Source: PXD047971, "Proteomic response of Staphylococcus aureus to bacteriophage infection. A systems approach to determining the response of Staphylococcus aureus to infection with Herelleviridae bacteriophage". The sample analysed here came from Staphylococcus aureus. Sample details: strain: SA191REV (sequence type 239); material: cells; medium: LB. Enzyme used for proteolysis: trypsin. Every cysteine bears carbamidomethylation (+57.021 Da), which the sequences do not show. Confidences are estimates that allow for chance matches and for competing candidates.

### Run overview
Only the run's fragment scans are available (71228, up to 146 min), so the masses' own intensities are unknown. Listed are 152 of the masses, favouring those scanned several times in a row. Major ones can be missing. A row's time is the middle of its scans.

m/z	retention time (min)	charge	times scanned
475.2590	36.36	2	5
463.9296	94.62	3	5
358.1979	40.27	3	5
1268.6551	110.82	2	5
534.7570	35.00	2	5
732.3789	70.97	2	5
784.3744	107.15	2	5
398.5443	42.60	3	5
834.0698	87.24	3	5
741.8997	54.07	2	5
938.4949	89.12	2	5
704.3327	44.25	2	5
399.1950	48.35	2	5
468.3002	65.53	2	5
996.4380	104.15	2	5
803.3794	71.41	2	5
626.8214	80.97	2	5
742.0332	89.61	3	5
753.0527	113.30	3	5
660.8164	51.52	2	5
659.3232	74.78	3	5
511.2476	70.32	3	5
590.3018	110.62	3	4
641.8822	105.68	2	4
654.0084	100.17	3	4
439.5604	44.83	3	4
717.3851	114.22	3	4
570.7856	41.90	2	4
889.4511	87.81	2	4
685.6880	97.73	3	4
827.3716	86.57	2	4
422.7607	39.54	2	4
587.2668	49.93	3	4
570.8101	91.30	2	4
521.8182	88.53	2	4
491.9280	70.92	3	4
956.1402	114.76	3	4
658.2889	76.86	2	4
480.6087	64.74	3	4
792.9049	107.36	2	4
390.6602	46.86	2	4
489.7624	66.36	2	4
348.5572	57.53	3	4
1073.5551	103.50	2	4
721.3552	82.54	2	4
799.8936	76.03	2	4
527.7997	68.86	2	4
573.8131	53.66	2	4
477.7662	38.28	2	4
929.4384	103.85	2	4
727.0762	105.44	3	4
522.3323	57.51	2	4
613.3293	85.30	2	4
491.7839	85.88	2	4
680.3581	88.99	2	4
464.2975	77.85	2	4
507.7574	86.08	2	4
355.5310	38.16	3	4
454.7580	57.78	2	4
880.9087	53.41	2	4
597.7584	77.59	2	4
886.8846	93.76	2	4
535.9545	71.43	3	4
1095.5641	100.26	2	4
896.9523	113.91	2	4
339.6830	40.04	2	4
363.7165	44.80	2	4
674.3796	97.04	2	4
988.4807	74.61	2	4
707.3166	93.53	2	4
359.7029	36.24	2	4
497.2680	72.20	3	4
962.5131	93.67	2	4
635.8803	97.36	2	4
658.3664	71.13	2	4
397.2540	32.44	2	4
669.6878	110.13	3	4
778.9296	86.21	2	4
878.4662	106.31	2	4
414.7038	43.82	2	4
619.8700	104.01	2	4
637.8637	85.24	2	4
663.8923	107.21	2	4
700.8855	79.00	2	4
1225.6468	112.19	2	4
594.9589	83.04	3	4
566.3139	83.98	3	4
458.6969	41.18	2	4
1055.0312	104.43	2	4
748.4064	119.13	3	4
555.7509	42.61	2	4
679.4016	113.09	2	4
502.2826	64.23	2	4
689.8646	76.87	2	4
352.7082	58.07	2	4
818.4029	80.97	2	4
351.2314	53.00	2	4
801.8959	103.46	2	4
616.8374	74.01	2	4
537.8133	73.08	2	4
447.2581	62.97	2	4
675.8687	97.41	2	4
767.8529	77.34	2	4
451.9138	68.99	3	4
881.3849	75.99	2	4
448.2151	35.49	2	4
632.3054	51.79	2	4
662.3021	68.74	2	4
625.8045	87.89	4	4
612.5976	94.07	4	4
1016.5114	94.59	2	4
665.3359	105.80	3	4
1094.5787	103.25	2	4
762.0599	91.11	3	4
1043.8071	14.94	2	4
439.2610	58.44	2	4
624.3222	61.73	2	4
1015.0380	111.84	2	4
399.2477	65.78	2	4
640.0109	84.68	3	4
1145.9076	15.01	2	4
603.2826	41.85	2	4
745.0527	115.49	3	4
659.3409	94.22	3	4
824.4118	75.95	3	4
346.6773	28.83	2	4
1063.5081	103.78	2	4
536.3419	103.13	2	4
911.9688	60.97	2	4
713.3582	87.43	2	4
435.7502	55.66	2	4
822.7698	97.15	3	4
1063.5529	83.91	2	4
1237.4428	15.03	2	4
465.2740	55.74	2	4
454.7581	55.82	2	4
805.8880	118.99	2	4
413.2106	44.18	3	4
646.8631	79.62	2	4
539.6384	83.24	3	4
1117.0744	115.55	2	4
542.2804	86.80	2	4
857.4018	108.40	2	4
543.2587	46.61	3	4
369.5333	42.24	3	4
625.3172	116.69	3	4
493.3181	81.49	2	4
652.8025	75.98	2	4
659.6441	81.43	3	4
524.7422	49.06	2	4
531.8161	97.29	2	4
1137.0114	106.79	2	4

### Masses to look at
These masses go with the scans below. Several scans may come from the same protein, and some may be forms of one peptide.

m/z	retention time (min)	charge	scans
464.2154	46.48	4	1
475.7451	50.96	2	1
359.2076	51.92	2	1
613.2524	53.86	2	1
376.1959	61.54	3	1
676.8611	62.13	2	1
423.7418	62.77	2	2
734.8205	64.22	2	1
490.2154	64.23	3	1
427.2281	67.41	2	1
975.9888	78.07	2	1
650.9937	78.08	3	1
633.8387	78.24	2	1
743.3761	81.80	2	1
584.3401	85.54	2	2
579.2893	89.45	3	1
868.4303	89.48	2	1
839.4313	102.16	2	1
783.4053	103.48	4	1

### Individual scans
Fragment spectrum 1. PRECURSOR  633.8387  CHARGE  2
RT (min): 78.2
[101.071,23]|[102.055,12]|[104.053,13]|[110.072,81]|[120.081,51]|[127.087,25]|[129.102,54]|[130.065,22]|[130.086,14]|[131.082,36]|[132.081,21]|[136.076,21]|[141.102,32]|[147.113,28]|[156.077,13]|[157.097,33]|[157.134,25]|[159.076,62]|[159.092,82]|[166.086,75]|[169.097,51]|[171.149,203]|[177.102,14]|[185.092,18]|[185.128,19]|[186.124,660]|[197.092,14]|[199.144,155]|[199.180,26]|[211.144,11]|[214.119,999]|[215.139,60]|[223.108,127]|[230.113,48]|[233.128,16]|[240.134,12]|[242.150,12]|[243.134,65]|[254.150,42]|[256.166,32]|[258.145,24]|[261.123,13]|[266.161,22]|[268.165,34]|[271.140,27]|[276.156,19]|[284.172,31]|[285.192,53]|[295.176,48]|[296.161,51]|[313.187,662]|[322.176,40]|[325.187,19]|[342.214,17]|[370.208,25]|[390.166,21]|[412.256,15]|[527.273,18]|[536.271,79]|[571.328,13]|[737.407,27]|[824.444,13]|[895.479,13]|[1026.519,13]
Identified fragments: imm Q = 101.071, imm E = 102.055, imm F = 120.081, y1-H2O = 129.102, y1-NH3 = 130.086, a2 = 131.082, imm Y = 136.076, y1 = 147.113, b2 = 159.076, b3 = 230.113, y2-H2O = 258.145, y2 = 276.156, y4 = 536.271
Proposed peptide: SAAIQFIPYEK, probability 65% or other, probability 35%
Source protein: Peptide methionine sulfoxide reductase MsrB (msrB, P65451), if the peptide is right

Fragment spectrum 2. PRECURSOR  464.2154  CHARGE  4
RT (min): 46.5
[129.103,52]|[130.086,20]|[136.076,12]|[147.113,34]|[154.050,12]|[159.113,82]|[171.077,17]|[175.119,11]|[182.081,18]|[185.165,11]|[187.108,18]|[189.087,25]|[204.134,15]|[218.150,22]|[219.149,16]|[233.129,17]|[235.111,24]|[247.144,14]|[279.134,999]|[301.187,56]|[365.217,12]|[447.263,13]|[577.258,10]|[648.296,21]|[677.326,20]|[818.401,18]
Identified fragments: y1-H2O = 129.103, y1-NH3 = 130.086, y1 = 147.113, a2 = 189.087, y3 = 301.187, y6 = 677.326
Proposed peptide: SEESNSHLGHVFNDGPK, probability 60% or other, probability 40%
Source protein: Peptide methionine sulfoxide reductase MsrB (msrB, P65451), if the peptide is right

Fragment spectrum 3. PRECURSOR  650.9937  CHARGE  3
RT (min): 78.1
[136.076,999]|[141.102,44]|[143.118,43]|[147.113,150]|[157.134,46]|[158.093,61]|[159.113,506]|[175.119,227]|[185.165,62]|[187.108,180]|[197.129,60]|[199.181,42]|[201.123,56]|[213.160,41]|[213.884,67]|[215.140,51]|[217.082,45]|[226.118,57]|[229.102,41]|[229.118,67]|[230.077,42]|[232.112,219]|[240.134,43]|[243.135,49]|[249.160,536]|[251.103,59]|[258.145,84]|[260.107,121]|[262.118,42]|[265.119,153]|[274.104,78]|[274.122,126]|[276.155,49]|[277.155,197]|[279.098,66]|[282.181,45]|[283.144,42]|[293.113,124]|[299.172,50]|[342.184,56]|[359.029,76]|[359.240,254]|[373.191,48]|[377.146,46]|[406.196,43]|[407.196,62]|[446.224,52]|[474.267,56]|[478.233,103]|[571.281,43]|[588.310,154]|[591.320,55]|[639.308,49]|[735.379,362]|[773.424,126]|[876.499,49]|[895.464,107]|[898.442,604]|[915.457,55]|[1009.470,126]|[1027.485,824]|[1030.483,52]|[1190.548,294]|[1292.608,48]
Identified fragments: y1 = 147.113, a2 = 159.113, b2 = 187.108, y2-H2O = 258.145, y2 = 276.155, b3-H2O = 282.181, y3 = 407.196, y4 = 478.233, y5 = 591.320, y11 = 1292.608
Proposed peptide: SVICVVEDDKDVIAMEK picked at isotope +1, probability 90%
Source protein: Recombination protein RecR (recR, Q932G3)

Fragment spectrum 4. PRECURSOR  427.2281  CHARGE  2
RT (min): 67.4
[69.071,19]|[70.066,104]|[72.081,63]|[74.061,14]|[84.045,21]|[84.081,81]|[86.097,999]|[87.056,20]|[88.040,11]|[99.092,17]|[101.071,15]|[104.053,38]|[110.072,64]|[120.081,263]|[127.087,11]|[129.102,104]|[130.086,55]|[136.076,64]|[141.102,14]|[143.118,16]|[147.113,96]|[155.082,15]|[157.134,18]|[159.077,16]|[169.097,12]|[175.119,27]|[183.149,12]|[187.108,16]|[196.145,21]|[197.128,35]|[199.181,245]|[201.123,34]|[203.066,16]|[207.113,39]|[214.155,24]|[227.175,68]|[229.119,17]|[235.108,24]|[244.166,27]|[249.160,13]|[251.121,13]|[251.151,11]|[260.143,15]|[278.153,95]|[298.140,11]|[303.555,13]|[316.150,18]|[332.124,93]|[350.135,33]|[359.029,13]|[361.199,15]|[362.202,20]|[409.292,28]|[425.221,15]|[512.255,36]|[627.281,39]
Identified fragments: imm K-NH3 = 84.081, imm L/I = 86.097, imm D = 88.040, imm M = 104.053, imm F = 120.081, y1-H2O = 129.102, y1-NH3 = 130.086, y1 = 147.113, a2 = 199.181, int(ID-CO) = 201.123, int(DS) = 203.066, int(SF-CO) = 207.113, b2 = 227.175, int(ID) = 229.119, int(SF) = 235.108, y2-H2O = 260.143, y2 = 278.153, int(IDS-H2O) = 298.140, int(IDS) = 316.150, int(DSF-H2O) = 332.124, int(DSF) = 350.135, y3 = 425.221, y4 = 512.255, y5 = 627.281
Proposed peptide: LIDSFMK, probability 98%
Source protein: Recombination protein RecR (recR, Q932G3)

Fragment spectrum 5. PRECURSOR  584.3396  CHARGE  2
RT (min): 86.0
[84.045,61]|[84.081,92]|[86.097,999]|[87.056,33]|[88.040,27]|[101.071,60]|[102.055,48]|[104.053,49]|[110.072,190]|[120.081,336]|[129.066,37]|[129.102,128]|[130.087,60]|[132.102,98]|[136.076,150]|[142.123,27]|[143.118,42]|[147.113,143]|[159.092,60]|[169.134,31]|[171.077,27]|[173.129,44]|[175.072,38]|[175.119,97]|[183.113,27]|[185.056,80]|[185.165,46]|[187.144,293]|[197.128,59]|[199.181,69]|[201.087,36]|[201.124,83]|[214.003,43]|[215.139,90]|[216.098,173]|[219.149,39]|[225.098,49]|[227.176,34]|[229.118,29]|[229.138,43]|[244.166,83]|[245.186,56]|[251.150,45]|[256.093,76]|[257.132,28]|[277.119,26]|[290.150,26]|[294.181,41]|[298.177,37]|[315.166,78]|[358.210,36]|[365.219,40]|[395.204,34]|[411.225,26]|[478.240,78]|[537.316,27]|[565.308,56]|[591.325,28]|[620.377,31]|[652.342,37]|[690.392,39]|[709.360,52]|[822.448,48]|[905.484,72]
Identified fragments: imm L/I = 86.097, imm N = 87.056, imm H = 110.072, y1 = 132.102, b2 = 216.098, y2-H2O = 227.176, y2 = 245.186, b3 = 315.166, int(IHSG) = 395.204, b4-NH3 = 411.225, a5 = 537.316, b5 = 565.308, b6 = 652.342, b7 = 709.360, b8 = 822.448, b9-H2O = 905.484
Proposed peptide: TNVIHSGLTLL, probability 99%
Source protein: Mannitol-specific phosphotransferase enzyme IIA component (mtlF, P0A0D7)

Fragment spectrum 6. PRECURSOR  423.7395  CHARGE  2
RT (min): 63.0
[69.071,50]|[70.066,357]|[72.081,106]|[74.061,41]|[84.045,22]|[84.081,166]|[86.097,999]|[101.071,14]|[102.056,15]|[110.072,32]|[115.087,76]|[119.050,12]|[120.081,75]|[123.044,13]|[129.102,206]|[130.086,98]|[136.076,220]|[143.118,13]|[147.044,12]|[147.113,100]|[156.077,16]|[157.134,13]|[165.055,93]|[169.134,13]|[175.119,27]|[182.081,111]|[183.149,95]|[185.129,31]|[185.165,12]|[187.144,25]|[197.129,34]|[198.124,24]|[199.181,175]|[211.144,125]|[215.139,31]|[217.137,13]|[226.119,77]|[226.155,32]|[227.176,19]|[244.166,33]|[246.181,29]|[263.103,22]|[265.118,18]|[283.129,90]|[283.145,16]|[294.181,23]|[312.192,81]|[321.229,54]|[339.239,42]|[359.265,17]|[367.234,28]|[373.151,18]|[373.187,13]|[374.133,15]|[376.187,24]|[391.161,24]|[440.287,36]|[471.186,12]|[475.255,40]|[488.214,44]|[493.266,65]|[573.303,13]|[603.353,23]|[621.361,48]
Identified fragments: imm P = 70.066, imm V = 72.081, imm Q-NH3 = 84.045, imm K-NH3 = 84.081, imm L/I = 86.097, imm Q = 101.071, imm F = 120.081, y1-H2O = 129.102, y1-NH3 = 130.086, y1 = 147.113, a2 = 198.124, b2 = 226.119, y2 = 246.181, int(FD) = 263.103, y3 = 359.265, b3 = 373.187, int(FDL) = 376.187, int(QFD) = 391.161, b4-NH3 = 471.186, int(FDLV) = 475.255, b4 = 488.214, y5-H2O = 603.353, y5 = 621.361
Proposed peptide: PQFDLVK, probability 40% or other, probability 60%
Source protein: Amidohydrolase (D7S40_04785, A0A641A7E0), if the peptide is right

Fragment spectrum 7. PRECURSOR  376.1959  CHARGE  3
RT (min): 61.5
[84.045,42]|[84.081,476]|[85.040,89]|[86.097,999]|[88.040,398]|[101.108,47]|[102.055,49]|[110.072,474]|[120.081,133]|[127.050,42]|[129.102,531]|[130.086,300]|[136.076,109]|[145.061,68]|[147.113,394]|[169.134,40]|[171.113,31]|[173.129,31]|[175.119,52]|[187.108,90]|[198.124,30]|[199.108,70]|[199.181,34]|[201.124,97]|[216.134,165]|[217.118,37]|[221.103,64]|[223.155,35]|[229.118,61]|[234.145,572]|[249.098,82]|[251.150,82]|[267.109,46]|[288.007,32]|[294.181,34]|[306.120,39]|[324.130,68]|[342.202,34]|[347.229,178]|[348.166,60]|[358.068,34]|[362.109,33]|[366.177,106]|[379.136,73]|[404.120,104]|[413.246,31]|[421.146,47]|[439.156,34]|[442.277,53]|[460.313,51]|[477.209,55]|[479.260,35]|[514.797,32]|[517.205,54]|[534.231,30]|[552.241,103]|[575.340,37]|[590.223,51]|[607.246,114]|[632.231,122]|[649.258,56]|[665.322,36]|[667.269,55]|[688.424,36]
Identified fragments: imm E-H2O = 84.045, imm K-NH3 = 84.081, imm L/I = 86.097, a1 = 88.040, imm K = 101.108, imm E = 102.055, imm H = 110.072, y1-H2O = 129.102, y1-NH3 = 130.086, a2 = 145.061, y1 = 147.113, int(LS-CO) = 173.129, int(LS) = 201.124, y2-H2O = 216.134, y2-NH3 = 217.118, int(HL-CO) = 223.155, int(LD) = 229.118, y2 = 234.145, int(EH-H2O) = 249.098, int(HL) = 251.150, int(EH) = 267.109, int(GEH-H2O) = 306.120, int(GEH) = 324.130, int(LDL) = 342.202, y3 = 347.229, int(HLD) = 366.177, y7²⁺ = 413.246, b4-H2O = 421.146, b4 = 439.156, y4 = 460.313, int(HLDL) = 479.260, b5-H2O = 534.231, b5 = 552.241, y5 = 575.340, b6-H2O = 649.258, b6 = 667.269, y6 = 688.424
Proposed peptide: DGEHLDLLSK, probability 99%
Source protein: Mannitol-specific phosphotransferase enzyme IIA component (mtlF, P0A0D7)

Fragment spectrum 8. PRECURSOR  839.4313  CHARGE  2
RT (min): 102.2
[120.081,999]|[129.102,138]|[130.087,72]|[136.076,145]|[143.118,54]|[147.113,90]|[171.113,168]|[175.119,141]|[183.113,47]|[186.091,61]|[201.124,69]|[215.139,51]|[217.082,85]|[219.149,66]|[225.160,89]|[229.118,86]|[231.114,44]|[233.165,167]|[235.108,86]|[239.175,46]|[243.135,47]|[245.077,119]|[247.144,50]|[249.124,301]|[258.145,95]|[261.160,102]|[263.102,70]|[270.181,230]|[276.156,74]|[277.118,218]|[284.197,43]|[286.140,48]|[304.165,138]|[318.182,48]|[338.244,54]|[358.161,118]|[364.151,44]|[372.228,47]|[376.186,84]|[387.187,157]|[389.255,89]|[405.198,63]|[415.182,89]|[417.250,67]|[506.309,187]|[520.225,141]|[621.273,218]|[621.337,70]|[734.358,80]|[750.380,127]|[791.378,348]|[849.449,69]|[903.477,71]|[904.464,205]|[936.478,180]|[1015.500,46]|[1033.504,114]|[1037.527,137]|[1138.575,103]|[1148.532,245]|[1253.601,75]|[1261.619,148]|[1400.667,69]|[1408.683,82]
Identified fragments: imm F = 120.081, y1-H2O = 129.102, y1-NH3 = 130.087, a2 = 143.118, y1 = 147.113, b2 = 171.113, int(LD-CO) = 201.124, int(LT) = 215.139, int(TD) = 217.082, int(VF-CO) = 219.149, int(LD) = 229.118, int(FL-CO) = 233.165, int(EL) = 243.135, int(DE) = 245.077, int(VF) = 247.144, y2-H2O = 258.145, int(FL) = 261.160, b3 = 270.181, y2 = 276.156, int(LGL) = 284.197, int(GVF) = 304.165, int(LDE) = 358.161, int(FLD) = 376.186, y3-H2O = 387.187, a4 = 389.255, y3 = 405.198, int(DELG) = 415.182, b4 = 417.250, y4 = 520.225, y5 = 621.273, y6 = 734.358, y7 = 791.378, y8 = 904.464, y9-H2O = 1015.500, y9 = 1033.504, y10 = 1148.532, y11 = 1261.619, y12 = 1408.683
Proposed peptide: LGVFLDELGLTDEEK, probability 99%
Source protein: Amidohydrolase (D7S40_04785, A0A641A7E0)
Likely co-fragmented peptide: FEFDTTSVEDFIAR (2+, m/z 838.89): y1 = 175.119, b2 = 277.118, y4 = 506.309, y5 = 621.337, y6 = 750.380, y7 = 849.449, y8 = 936.478, y9 = 1037.527, y10 = 1138.575, y11 = 1253.601, y12 = 1400.667

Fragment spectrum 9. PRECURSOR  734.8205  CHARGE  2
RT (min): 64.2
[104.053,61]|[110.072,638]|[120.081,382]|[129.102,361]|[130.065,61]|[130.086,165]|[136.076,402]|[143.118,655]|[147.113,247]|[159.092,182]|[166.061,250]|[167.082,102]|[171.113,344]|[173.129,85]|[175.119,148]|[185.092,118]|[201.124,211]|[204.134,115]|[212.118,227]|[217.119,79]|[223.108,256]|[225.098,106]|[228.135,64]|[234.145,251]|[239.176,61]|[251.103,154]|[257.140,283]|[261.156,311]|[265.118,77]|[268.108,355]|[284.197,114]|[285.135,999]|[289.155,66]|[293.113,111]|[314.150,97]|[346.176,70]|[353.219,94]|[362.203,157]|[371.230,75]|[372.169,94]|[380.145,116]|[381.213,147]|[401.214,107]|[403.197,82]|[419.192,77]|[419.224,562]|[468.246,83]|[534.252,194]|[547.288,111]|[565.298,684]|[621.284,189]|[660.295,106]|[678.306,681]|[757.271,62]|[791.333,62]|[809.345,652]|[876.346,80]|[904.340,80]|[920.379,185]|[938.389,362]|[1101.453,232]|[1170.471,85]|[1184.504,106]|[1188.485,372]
Identified fragments: imm H = 110.072, imm F = 120.081, y1-H2O = 129.102, y1-NH3 = 130.086, y1 = 147.113, imm W = 159.092, y2-NH3 = 217.119, y2 = 234.145, a2 = 257.140, b2 = 285.135, b3 = 372.169, y3 = 381.213, int(PSFS) = 419.192, y4 = 468.246, y5-H2O = 547.288, y5 = 565.298, a7 = 876.346, b7 = 904.340, y10 = 1184.504
Proposed peptide: FHSECGWPSFSK, probability 99%
Source protein: Peptide methionine sulfoxide reductase MsrB (msrB, P65451)

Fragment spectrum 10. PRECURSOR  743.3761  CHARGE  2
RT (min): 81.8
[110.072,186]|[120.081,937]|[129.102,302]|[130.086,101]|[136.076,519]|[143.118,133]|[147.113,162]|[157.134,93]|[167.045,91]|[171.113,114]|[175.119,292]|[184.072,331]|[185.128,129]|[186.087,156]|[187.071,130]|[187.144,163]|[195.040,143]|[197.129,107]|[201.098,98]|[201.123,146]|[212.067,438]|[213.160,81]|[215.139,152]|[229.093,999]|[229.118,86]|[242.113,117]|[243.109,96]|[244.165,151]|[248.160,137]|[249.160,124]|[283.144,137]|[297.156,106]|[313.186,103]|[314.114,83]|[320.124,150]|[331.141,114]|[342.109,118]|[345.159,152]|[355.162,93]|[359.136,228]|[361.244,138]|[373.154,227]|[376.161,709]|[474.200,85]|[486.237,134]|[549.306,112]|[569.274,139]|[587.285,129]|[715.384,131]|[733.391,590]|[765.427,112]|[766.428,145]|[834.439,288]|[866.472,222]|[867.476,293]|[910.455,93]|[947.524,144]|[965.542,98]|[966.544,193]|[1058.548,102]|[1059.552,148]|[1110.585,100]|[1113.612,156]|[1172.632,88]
Identified fragments: imm F = 120.081, y1-H2O = 129.102, y1-NH3 = 130.086, imm Y = 136.076, y1 = 147.113, int(IT-CO) = 187.144, int(IT-H2O) = 197.129, a2 = 201.098, b2-NH3 = 212.067, int(IT) = 215.139, b2 = 229.093, int(PSG) = 242.113, y2 = 248.160, b3-NH3 = 359.136, y3 = 361.244, int(PSGM) = 373.154, b3 = 376.161, int(PSGML) = 486.237, y5 = 549.306, int(PSGMLT) = 587.285, y7-H2O = 715.384, y7 = 733.391, y8 = 834.439, y9 = 947.524, y10 = 1110.585
Proposed peptide: NNFYITPSGMLTK, probability 99%
Source protein: Amidohydrolase (D7S40_04785, A0A641A7E0)

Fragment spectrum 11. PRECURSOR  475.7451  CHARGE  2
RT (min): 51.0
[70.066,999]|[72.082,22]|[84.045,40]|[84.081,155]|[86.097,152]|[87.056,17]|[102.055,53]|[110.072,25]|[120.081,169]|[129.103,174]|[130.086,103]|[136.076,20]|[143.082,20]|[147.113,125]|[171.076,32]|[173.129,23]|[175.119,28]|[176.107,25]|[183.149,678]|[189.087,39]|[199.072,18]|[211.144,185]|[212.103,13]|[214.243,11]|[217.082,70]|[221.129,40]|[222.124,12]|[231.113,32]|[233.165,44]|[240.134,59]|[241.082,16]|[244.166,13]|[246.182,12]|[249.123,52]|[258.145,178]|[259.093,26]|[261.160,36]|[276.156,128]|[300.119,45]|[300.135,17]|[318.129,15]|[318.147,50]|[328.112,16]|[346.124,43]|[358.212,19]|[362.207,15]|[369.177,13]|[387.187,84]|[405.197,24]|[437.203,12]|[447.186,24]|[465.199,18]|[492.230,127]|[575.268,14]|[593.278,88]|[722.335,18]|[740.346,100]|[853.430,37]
Identified fragments: imm P = 70.066, imm E-H2O = 84.045, imm K-NH3 = 84.081, imm L/I = 86.097, imm E = 102.055, imm F = 120.081, y1-H2O = 129.103, y1-NH3 = 130.086, y1 = 147.113, int(TS-H2O) = 171.076, a2 = 183.149, int(TS) = 189.087, int(SE-H2O) = 199.072, b2 = 211.144, int(SE) = 217.082, int(FT-CO) = 221.129, int(FT-H2O) = 231.113, int(LF-CO) = 233.165, int(EE-H2O) = 241.082, int(FT) = 249.123, y2-H2O = 258.145, int(EE) = 259.093, int(LF) = 261.160, y2 = 276.156, int(TSE-H2O) = 300.119, int(TSE) = 318.129, int(SEE-H2O) = 328.112, int(SEE) = 346.124, b3 = 358.212, int(LFT) = 362.207, y3-H2O = 387.187, y3 = 405.197, int(FTSE) = 465.199, y4 = 492.230, y5-H2O = 575.268, y5 = 593.278, y6-H2O = 722.335, y6 = 740.346, y7 = 853.430
Proposed peptide: PLFTSEEK, probability 99%
Source protein: Peptide methionine sulfoxide reductase MsrB (msrB, P65451)

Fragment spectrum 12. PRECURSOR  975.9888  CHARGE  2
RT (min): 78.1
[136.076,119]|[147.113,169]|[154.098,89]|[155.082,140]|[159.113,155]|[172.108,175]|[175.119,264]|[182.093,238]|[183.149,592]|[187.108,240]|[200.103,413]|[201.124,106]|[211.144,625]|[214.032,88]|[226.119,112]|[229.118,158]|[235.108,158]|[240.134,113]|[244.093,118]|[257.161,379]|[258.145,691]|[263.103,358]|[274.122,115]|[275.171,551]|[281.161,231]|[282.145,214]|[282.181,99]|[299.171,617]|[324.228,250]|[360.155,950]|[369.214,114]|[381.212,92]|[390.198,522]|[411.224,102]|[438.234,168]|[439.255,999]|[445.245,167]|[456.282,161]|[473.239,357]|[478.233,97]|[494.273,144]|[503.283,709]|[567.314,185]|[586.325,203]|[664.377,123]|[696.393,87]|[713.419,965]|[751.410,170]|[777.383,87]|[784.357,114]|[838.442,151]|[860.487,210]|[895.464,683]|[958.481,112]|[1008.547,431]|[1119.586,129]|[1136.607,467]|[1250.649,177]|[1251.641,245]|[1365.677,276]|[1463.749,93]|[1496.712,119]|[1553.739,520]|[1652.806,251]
Identified fragments: y1 = 147.113, a2 = 159.113, b2 = 187.108, y2-H2O = 258.145, b3-H2O = 282.181, y4 = 478.233
Proposed peptide: SVICVVEDDKDVIAMEK picked at isotope +1, probability 30% or other, probability 70%
Source protein: Recombination protein RecR (recR, Q932G3), if the peptide is right

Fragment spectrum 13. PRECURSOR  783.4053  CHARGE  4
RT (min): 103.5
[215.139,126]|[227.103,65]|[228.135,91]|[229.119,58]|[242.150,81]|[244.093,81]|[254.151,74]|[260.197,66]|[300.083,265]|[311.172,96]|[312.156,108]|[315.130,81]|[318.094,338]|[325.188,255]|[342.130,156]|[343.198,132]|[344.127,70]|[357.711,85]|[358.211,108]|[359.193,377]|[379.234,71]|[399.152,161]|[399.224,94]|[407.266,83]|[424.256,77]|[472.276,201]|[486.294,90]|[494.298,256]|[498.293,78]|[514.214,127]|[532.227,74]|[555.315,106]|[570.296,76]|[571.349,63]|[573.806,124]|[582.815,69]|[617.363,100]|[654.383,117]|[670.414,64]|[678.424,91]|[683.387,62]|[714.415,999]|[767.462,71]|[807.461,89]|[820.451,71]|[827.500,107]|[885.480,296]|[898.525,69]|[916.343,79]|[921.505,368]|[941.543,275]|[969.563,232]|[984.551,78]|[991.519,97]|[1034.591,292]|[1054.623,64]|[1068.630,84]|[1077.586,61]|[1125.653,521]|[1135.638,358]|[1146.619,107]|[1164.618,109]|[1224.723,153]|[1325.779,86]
Identified fragments: int(GIG) = 228.135, int(NIP) = 325.188, int(PED) = 342.130, int(PMD) = 344.127, y6²⁺ = 357.711, y6²⁺ iso1 = 358.211, int(GPED) = 399.152, b11-H2O²⁺ = 573.806, b11²⁺ = 582.815, y5 = 617.363, b6 = 683.387, y6 = 714.415, b7 = 820.451, y7 = 827.500, y8 = 941.543, y9 = 1054.623, b10 = 1077.586, b11 = 1164.618
Proposed peptide: GLYHVLHGSISPMDGIGPEDINIPSLIER picked at isotope +1, probability 90%
Source protein: Recombination protein RecR (recR, Q932G3)

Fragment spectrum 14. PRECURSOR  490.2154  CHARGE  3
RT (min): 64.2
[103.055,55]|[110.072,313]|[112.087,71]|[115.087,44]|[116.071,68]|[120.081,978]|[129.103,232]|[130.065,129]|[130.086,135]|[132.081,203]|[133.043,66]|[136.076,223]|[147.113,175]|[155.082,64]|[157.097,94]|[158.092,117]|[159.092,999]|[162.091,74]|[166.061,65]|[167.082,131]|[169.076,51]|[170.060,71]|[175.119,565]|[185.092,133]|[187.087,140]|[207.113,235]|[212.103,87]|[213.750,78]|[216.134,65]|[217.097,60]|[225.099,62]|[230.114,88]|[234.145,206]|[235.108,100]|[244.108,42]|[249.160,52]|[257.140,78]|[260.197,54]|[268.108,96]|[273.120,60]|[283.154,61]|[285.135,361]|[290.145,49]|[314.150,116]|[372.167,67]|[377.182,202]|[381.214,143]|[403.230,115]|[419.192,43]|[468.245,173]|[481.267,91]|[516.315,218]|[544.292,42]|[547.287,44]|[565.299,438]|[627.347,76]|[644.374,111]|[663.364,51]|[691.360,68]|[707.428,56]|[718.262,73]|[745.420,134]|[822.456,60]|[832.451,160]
Same neutral mass as scan 9, in a different charge state and at about the same time. Shared peaks include scan 9's b2, b3, y1, y2, y3, y4 and y5.
Identified fragments: imm H = 110.072, imm F = 120.081, y1-H2O = 129.103, y1-NH3 = 130.086, imm C(cam) = 133.043, y1 = 147.113, int(PS-CO) = 157.097, imm W = 159.092, int(PS-H2O) = 167.082, int(PS) = 185.092, int(SF-CO) = 207.113, y2-H2O = 216.134, int(SF-H2O) = 217.097, int(HS) = 225.099, y2 = 234.145, int(SF) = 235.108, int(GW) = 244.108, a2 = 257.140, y5²⁺ = 283.154, b2 = 285.135, b3 = 372.167, y3 = 381.214, int(PSFS) = 419.192, y4 = 468.245, y5-H2O = 547.287, y5 = 565.299, b6 = 718.262
Proposed peptide: FHSECGWPSFSK, probability 99%
Source protein: Peptide methionine sulfoxide reductase MsrB (msrB, P65451)

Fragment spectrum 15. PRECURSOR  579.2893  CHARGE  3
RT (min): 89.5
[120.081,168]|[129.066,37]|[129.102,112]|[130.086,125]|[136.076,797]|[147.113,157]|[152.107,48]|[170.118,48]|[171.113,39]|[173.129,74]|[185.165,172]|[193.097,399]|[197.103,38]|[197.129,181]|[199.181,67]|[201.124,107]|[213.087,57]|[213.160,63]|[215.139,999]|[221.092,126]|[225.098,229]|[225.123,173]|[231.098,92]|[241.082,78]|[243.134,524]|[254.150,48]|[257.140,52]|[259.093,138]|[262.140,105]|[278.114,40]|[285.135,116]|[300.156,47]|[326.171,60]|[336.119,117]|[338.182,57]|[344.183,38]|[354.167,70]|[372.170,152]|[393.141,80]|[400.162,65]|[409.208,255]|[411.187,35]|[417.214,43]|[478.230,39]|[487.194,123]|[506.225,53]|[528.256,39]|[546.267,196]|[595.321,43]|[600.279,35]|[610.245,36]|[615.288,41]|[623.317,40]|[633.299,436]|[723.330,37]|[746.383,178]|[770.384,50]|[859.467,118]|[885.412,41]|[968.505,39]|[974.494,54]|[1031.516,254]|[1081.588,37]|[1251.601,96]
Identified fragments: imm F = 120.081, y1-H2O = 129.102, y1-NH3 = 130.086, imm Y = 136.076, y1 = 147.113, int(LG) = 171.113, int(IS-CO) = 173.129, int(GY-CO) = 193.097, int(SH-CO) = 197.103, int(IS) = 201.124, a2 = 215.139, int(GY) = 221.092, int(SH) = 225.098, b2-H2O = 225.123, int(EE-CO) = 231.098, int(EE-H2O) = 241.082, b2 = 243.134, int(HF-CO) = 257.140, int(EE) = 259.093, y2 = 262.140, int(GYG) = 278.114, int(HF) = 285.135, int(ELG) = 300.156, int(YGD) = 336.119, int(ISH) = 338.182, a3 = 344.183, b3-H2O = 354.167, int(GYGD) = 393.141, int(HFD) = 400.162, y3 = 409.208, int(SHFD) = 487.194, y4-H2O = 528.256, y4 = 546.267, y5-H2O = 615.288, y5 = 633.299, y6 = 746.383, y7 = 859.467, y8 = 974.494, y9 = 1031.516, y11 = 1251.601
Proposed peptide: LEELGYGDLISHFDK, probability 99%
Source protein: Peptide methionine sulfoxide reductase MsrB (msrB, P65451)

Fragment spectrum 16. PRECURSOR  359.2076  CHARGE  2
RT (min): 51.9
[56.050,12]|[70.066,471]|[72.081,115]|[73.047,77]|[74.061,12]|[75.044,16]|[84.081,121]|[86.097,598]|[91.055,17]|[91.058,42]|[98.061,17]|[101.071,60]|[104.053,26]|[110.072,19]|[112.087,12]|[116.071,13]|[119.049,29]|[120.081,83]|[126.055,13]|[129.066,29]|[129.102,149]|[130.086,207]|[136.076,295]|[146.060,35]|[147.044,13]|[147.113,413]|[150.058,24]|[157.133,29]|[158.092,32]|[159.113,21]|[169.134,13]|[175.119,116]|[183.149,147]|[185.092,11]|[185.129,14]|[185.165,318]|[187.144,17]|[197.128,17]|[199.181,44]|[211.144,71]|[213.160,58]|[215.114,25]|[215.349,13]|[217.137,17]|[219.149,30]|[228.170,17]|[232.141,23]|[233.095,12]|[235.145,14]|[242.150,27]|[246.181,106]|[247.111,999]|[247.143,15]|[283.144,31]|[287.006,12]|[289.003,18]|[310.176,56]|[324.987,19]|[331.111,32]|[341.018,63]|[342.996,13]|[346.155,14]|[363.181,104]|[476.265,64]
Identified fragments: imm L/I = 86.097, a2 = 101.071, imm M = 104.053, imm R-NH3 = 112.087, b2 = 129.066, y1-NH3 = 158.092, y1 = 175.119, y2-NH3 = 215.114, y2 = 232.141, b3 = 242.150, y3-NH3 = 346.155, y3 = 363.181, y4 = 476.265
Proposed peptide: GALIMGR, probability 95%
Source protein: Amidohydrolase (D7S40_04785, A0A641A7E0)

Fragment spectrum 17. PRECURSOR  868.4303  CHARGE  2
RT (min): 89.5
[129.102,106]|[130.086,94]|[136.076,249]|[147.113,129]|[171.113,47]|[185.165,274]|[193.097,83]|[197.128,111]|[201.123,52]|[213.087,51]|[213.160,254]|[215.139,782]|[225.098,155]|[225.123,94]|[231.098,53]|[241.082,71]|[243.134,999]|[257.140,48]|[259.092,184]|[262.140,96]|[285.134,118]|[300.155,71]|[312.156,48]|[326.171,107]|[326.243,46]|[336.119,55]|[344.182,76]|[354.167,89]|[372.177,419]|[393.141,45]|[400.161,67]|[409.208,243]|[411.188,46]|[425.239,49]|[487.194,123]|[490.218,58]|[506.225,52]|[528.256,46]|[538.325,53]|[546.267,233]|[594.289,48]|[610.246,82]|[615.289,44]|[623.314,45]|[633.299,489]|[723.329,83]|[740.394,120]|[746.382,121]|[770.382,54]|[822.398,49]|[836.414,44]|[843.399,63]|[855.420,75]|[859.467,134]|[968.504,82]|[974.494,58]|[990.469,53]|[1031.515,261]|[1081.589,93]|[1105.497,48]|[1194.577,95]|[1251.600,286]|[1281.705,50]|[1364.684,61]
The same neutral mass as scan 15, in a different charge state and at about the same time. Shared peaks include scan 15's y3, y4, y5, y6, y7, y8, y9 and y11.
Identified fragments: y1-H2O = 129.102, y1-NH3 = 130.086, imm Y = 136.076, y1 = 147.113, int(LG) = 171.113, int(IS) = 201.123, a2 = 215.139, int(SH) = 225.098, b2-H2O = 225.123, int(EE-CO) = 231.098, int(EE-H2O) = 241.082, b2 = 243.134, int(HF-CO) = 257.140, int(EE) = 259.092, y2 = 262.140, int(HF) = 285.134, int(ELG) = 300.155, int(YGD) = 336.119, a3 = 344.182, b3-H2O = 354.167, b3 = 372.177, int(GYGD) = 393.141, int(HFD) = 400.161, y3 = 409.208, int(SHFD) = 487.194, y4-H2O = 528.256, y4 = 546.267, y5-H2O = 615.289, y5 = 633.299, y6 = 746.382, y7 = 859.467, y8 = 974.494, b9 = 990.469, y9 = 1031.515, y10 = 1194.577, y11 = 1251.600, y12 = 1364.684
Proposed peptide: LEELGYGDLISHFDK, probability 99%
Source protein: Peptide methionine sulfoxide reductase MsrB (msrB, P65451)
Likely co-fragmented peptide: VIIETVLLDHDEIVK (2+, m/z 868.50): b2 = 213.160, b3 = 326.243, y6 = 740.394, y7 = 855.420, y8 = 968.504, y9 = 1081.589, y11 = 1281.705

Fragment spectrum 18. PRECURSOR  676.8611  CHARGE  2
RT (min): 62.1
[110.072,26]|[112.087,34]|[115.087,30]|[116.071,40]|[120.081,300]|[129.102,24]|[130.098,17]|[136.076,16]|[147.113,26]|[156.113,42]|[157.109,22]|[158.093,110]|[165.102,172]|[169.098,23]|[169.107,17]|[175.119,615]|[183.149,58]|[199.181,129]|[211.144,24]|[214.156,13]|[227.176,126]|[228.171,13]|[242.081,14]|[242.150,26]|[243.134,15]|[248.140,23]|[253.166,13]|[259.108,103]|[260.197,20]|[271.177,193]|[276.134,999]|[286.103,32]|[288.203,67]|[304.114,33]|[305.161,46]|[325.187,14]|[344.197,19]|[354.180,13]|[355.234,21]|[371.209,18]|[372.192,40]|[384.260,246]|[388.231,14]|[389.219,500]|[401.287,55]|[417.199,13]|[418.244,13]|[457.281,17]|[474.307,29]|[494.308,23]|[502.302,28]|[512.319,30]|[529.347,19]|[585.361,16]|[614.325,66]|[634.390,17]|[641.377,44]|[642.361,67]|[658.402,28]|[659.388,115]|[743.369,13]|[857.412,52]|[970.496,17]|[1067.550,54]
Identified fragments: imm R-NH3 = 112.087, y1-H2O = 157.109, y1-NH3 = 158.093, y1 = 175.119, y7²⁺ = 372.192, y4 = 388.231, y6 = 614.325, y7 = 743.369, y8 = 857.412, y9 = 970.496, y10 = 1067.550
Proposed peptide: ATLPINEPEAAAR, probability 99%
Source protein: Amidohydrolase (D7S40_04785, A0A641A7E0)

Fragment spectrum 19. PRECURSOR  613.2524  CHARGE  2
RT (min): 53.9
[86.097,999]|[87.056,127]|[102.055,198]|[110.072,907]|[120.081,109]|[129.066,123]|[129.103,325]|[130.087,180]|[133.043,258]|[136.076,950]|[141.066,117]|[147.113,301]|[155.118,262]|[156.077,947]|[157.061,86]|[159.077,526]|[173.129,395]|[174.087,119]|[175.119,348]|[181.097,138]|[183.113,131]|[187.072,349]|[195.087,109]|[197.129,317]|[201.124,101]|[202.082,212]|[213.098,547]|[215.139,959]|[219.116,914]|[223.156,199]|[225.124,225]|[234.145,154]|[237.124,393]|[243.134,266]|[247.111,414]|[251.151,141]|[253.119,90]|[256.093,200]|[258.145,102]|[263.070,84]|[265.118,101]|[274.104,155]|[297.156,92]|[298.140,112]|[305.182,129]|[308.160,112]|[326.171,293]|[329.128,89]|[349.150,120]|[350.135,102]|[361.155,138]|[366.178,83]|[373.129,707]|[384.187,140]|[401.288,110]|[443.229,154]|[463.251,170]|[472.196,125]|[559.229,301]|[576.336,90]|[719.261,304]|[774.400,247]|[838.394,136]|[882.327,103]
Identified fragments: imm L/I = 86.097, a1 = 102.055, imm H = 110.072, imm C(cam) = 133.043, imm Y = 136.076, y1 = 156.077, y2-H2O = 195.087, y2 = 213.098, a2 = 215.139, b2-H2O = 225.124, int(TY-CO) = 237.124, b2 = 243.134, int(TY) = 265.118, b3-H2O = 326.171, y3 = 373.129, y4 = 472.196, y5 = 559.229, y6 = 719.261, y7 = 882.327
Proposed peptide: ELTYCSVCGH, probability 99%
Source protein: Recombination protein RecR (recR, Q932G3)

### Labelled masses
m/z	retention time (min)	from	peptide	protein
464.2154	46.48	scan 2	SEESNSHLGHVFNDGPK (uncertain)	msrB, if the peptide is right
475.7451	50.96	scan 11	PLFTSEEK	msrB
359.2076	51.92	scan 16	GALIMGR	Amidohydrolase (A0A641A7E0)
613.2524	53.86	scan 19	ELTYCSVCGH	recR
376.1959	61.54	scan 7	DGEHLDLLSK	mtlF
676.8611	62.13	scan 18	ATLPINEPEAAAR	Amidohydrolase (A0A641A7E0)
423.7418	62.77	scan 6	PQFDLVK (only a guess)	Amidohydrolase (A0A641A7E0), if the peptide is right
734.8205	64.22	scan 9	FHSECGWPSFSK	msrB
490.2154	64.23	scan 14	FHSECGWPSFSK	msrB
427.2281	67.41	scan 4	LIDSFMK	recR
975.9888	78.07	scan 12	SVICVVEDDKDVIAMEK picked at isotope +1 (only a guess)	recR, if the peptide is right
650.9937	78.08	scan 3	SVICVVEDDKDVIAMEK picked at isotope +1	recR
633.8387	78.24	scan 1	SAAIQFIPYEK (uncertain)	msrB, if the peptide is right
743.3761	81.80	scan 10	NNFYITPSGMLTK	Amidohydrolase (A0A641A7E0)
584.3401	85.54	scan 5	TNVIHSGLTLL	mtlF
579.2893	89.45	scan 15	LEELGYGDLISHFDK	msrB
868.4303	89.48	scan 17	LEELGYGDLISHFDK	msrB
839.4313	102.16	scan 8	LGVFLDELGLTDEEK	Amidohydrolase (A0A641A7E0)
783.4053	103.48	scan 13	GLYHVLHGSISPMDGIGPEDINIPSLIER picked at isotope +1	recR

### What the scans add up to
- Scans 3, 4, 13 and 19: 4 peptides of Recombination protein RecR (recR, Q932G3). These scans cover residues 10-16, 53-62, 80-96 and 102-130 of its 198 residues. Scan 12 may belong here too.
- Scans 5 and 7: 2 peptides of Mannitol-specific phosphotransferase enzyme IIA component (mtlF, P0A0D7). These scans cover residues 70-80 and 103-112 of its 144 residues.
- Scans 8, 10, 16 and 18: 4 peptides of Amidohydrolase (D7S40_04785, A0A641A7E0). These scans cover residues 112-124, 137-143, 263-275 and 304-318 of its 336 residues. Scan 6 may belong here too.
- Scans 9, 11, 14, 15 and 17: 3 peptides of Peptide methionine sulfoxide reductase MsrB (msrB, P65451). These scans cover residues 47-66 and 128-142 of its 142 residues. Scans 1 and 2 may belong here too.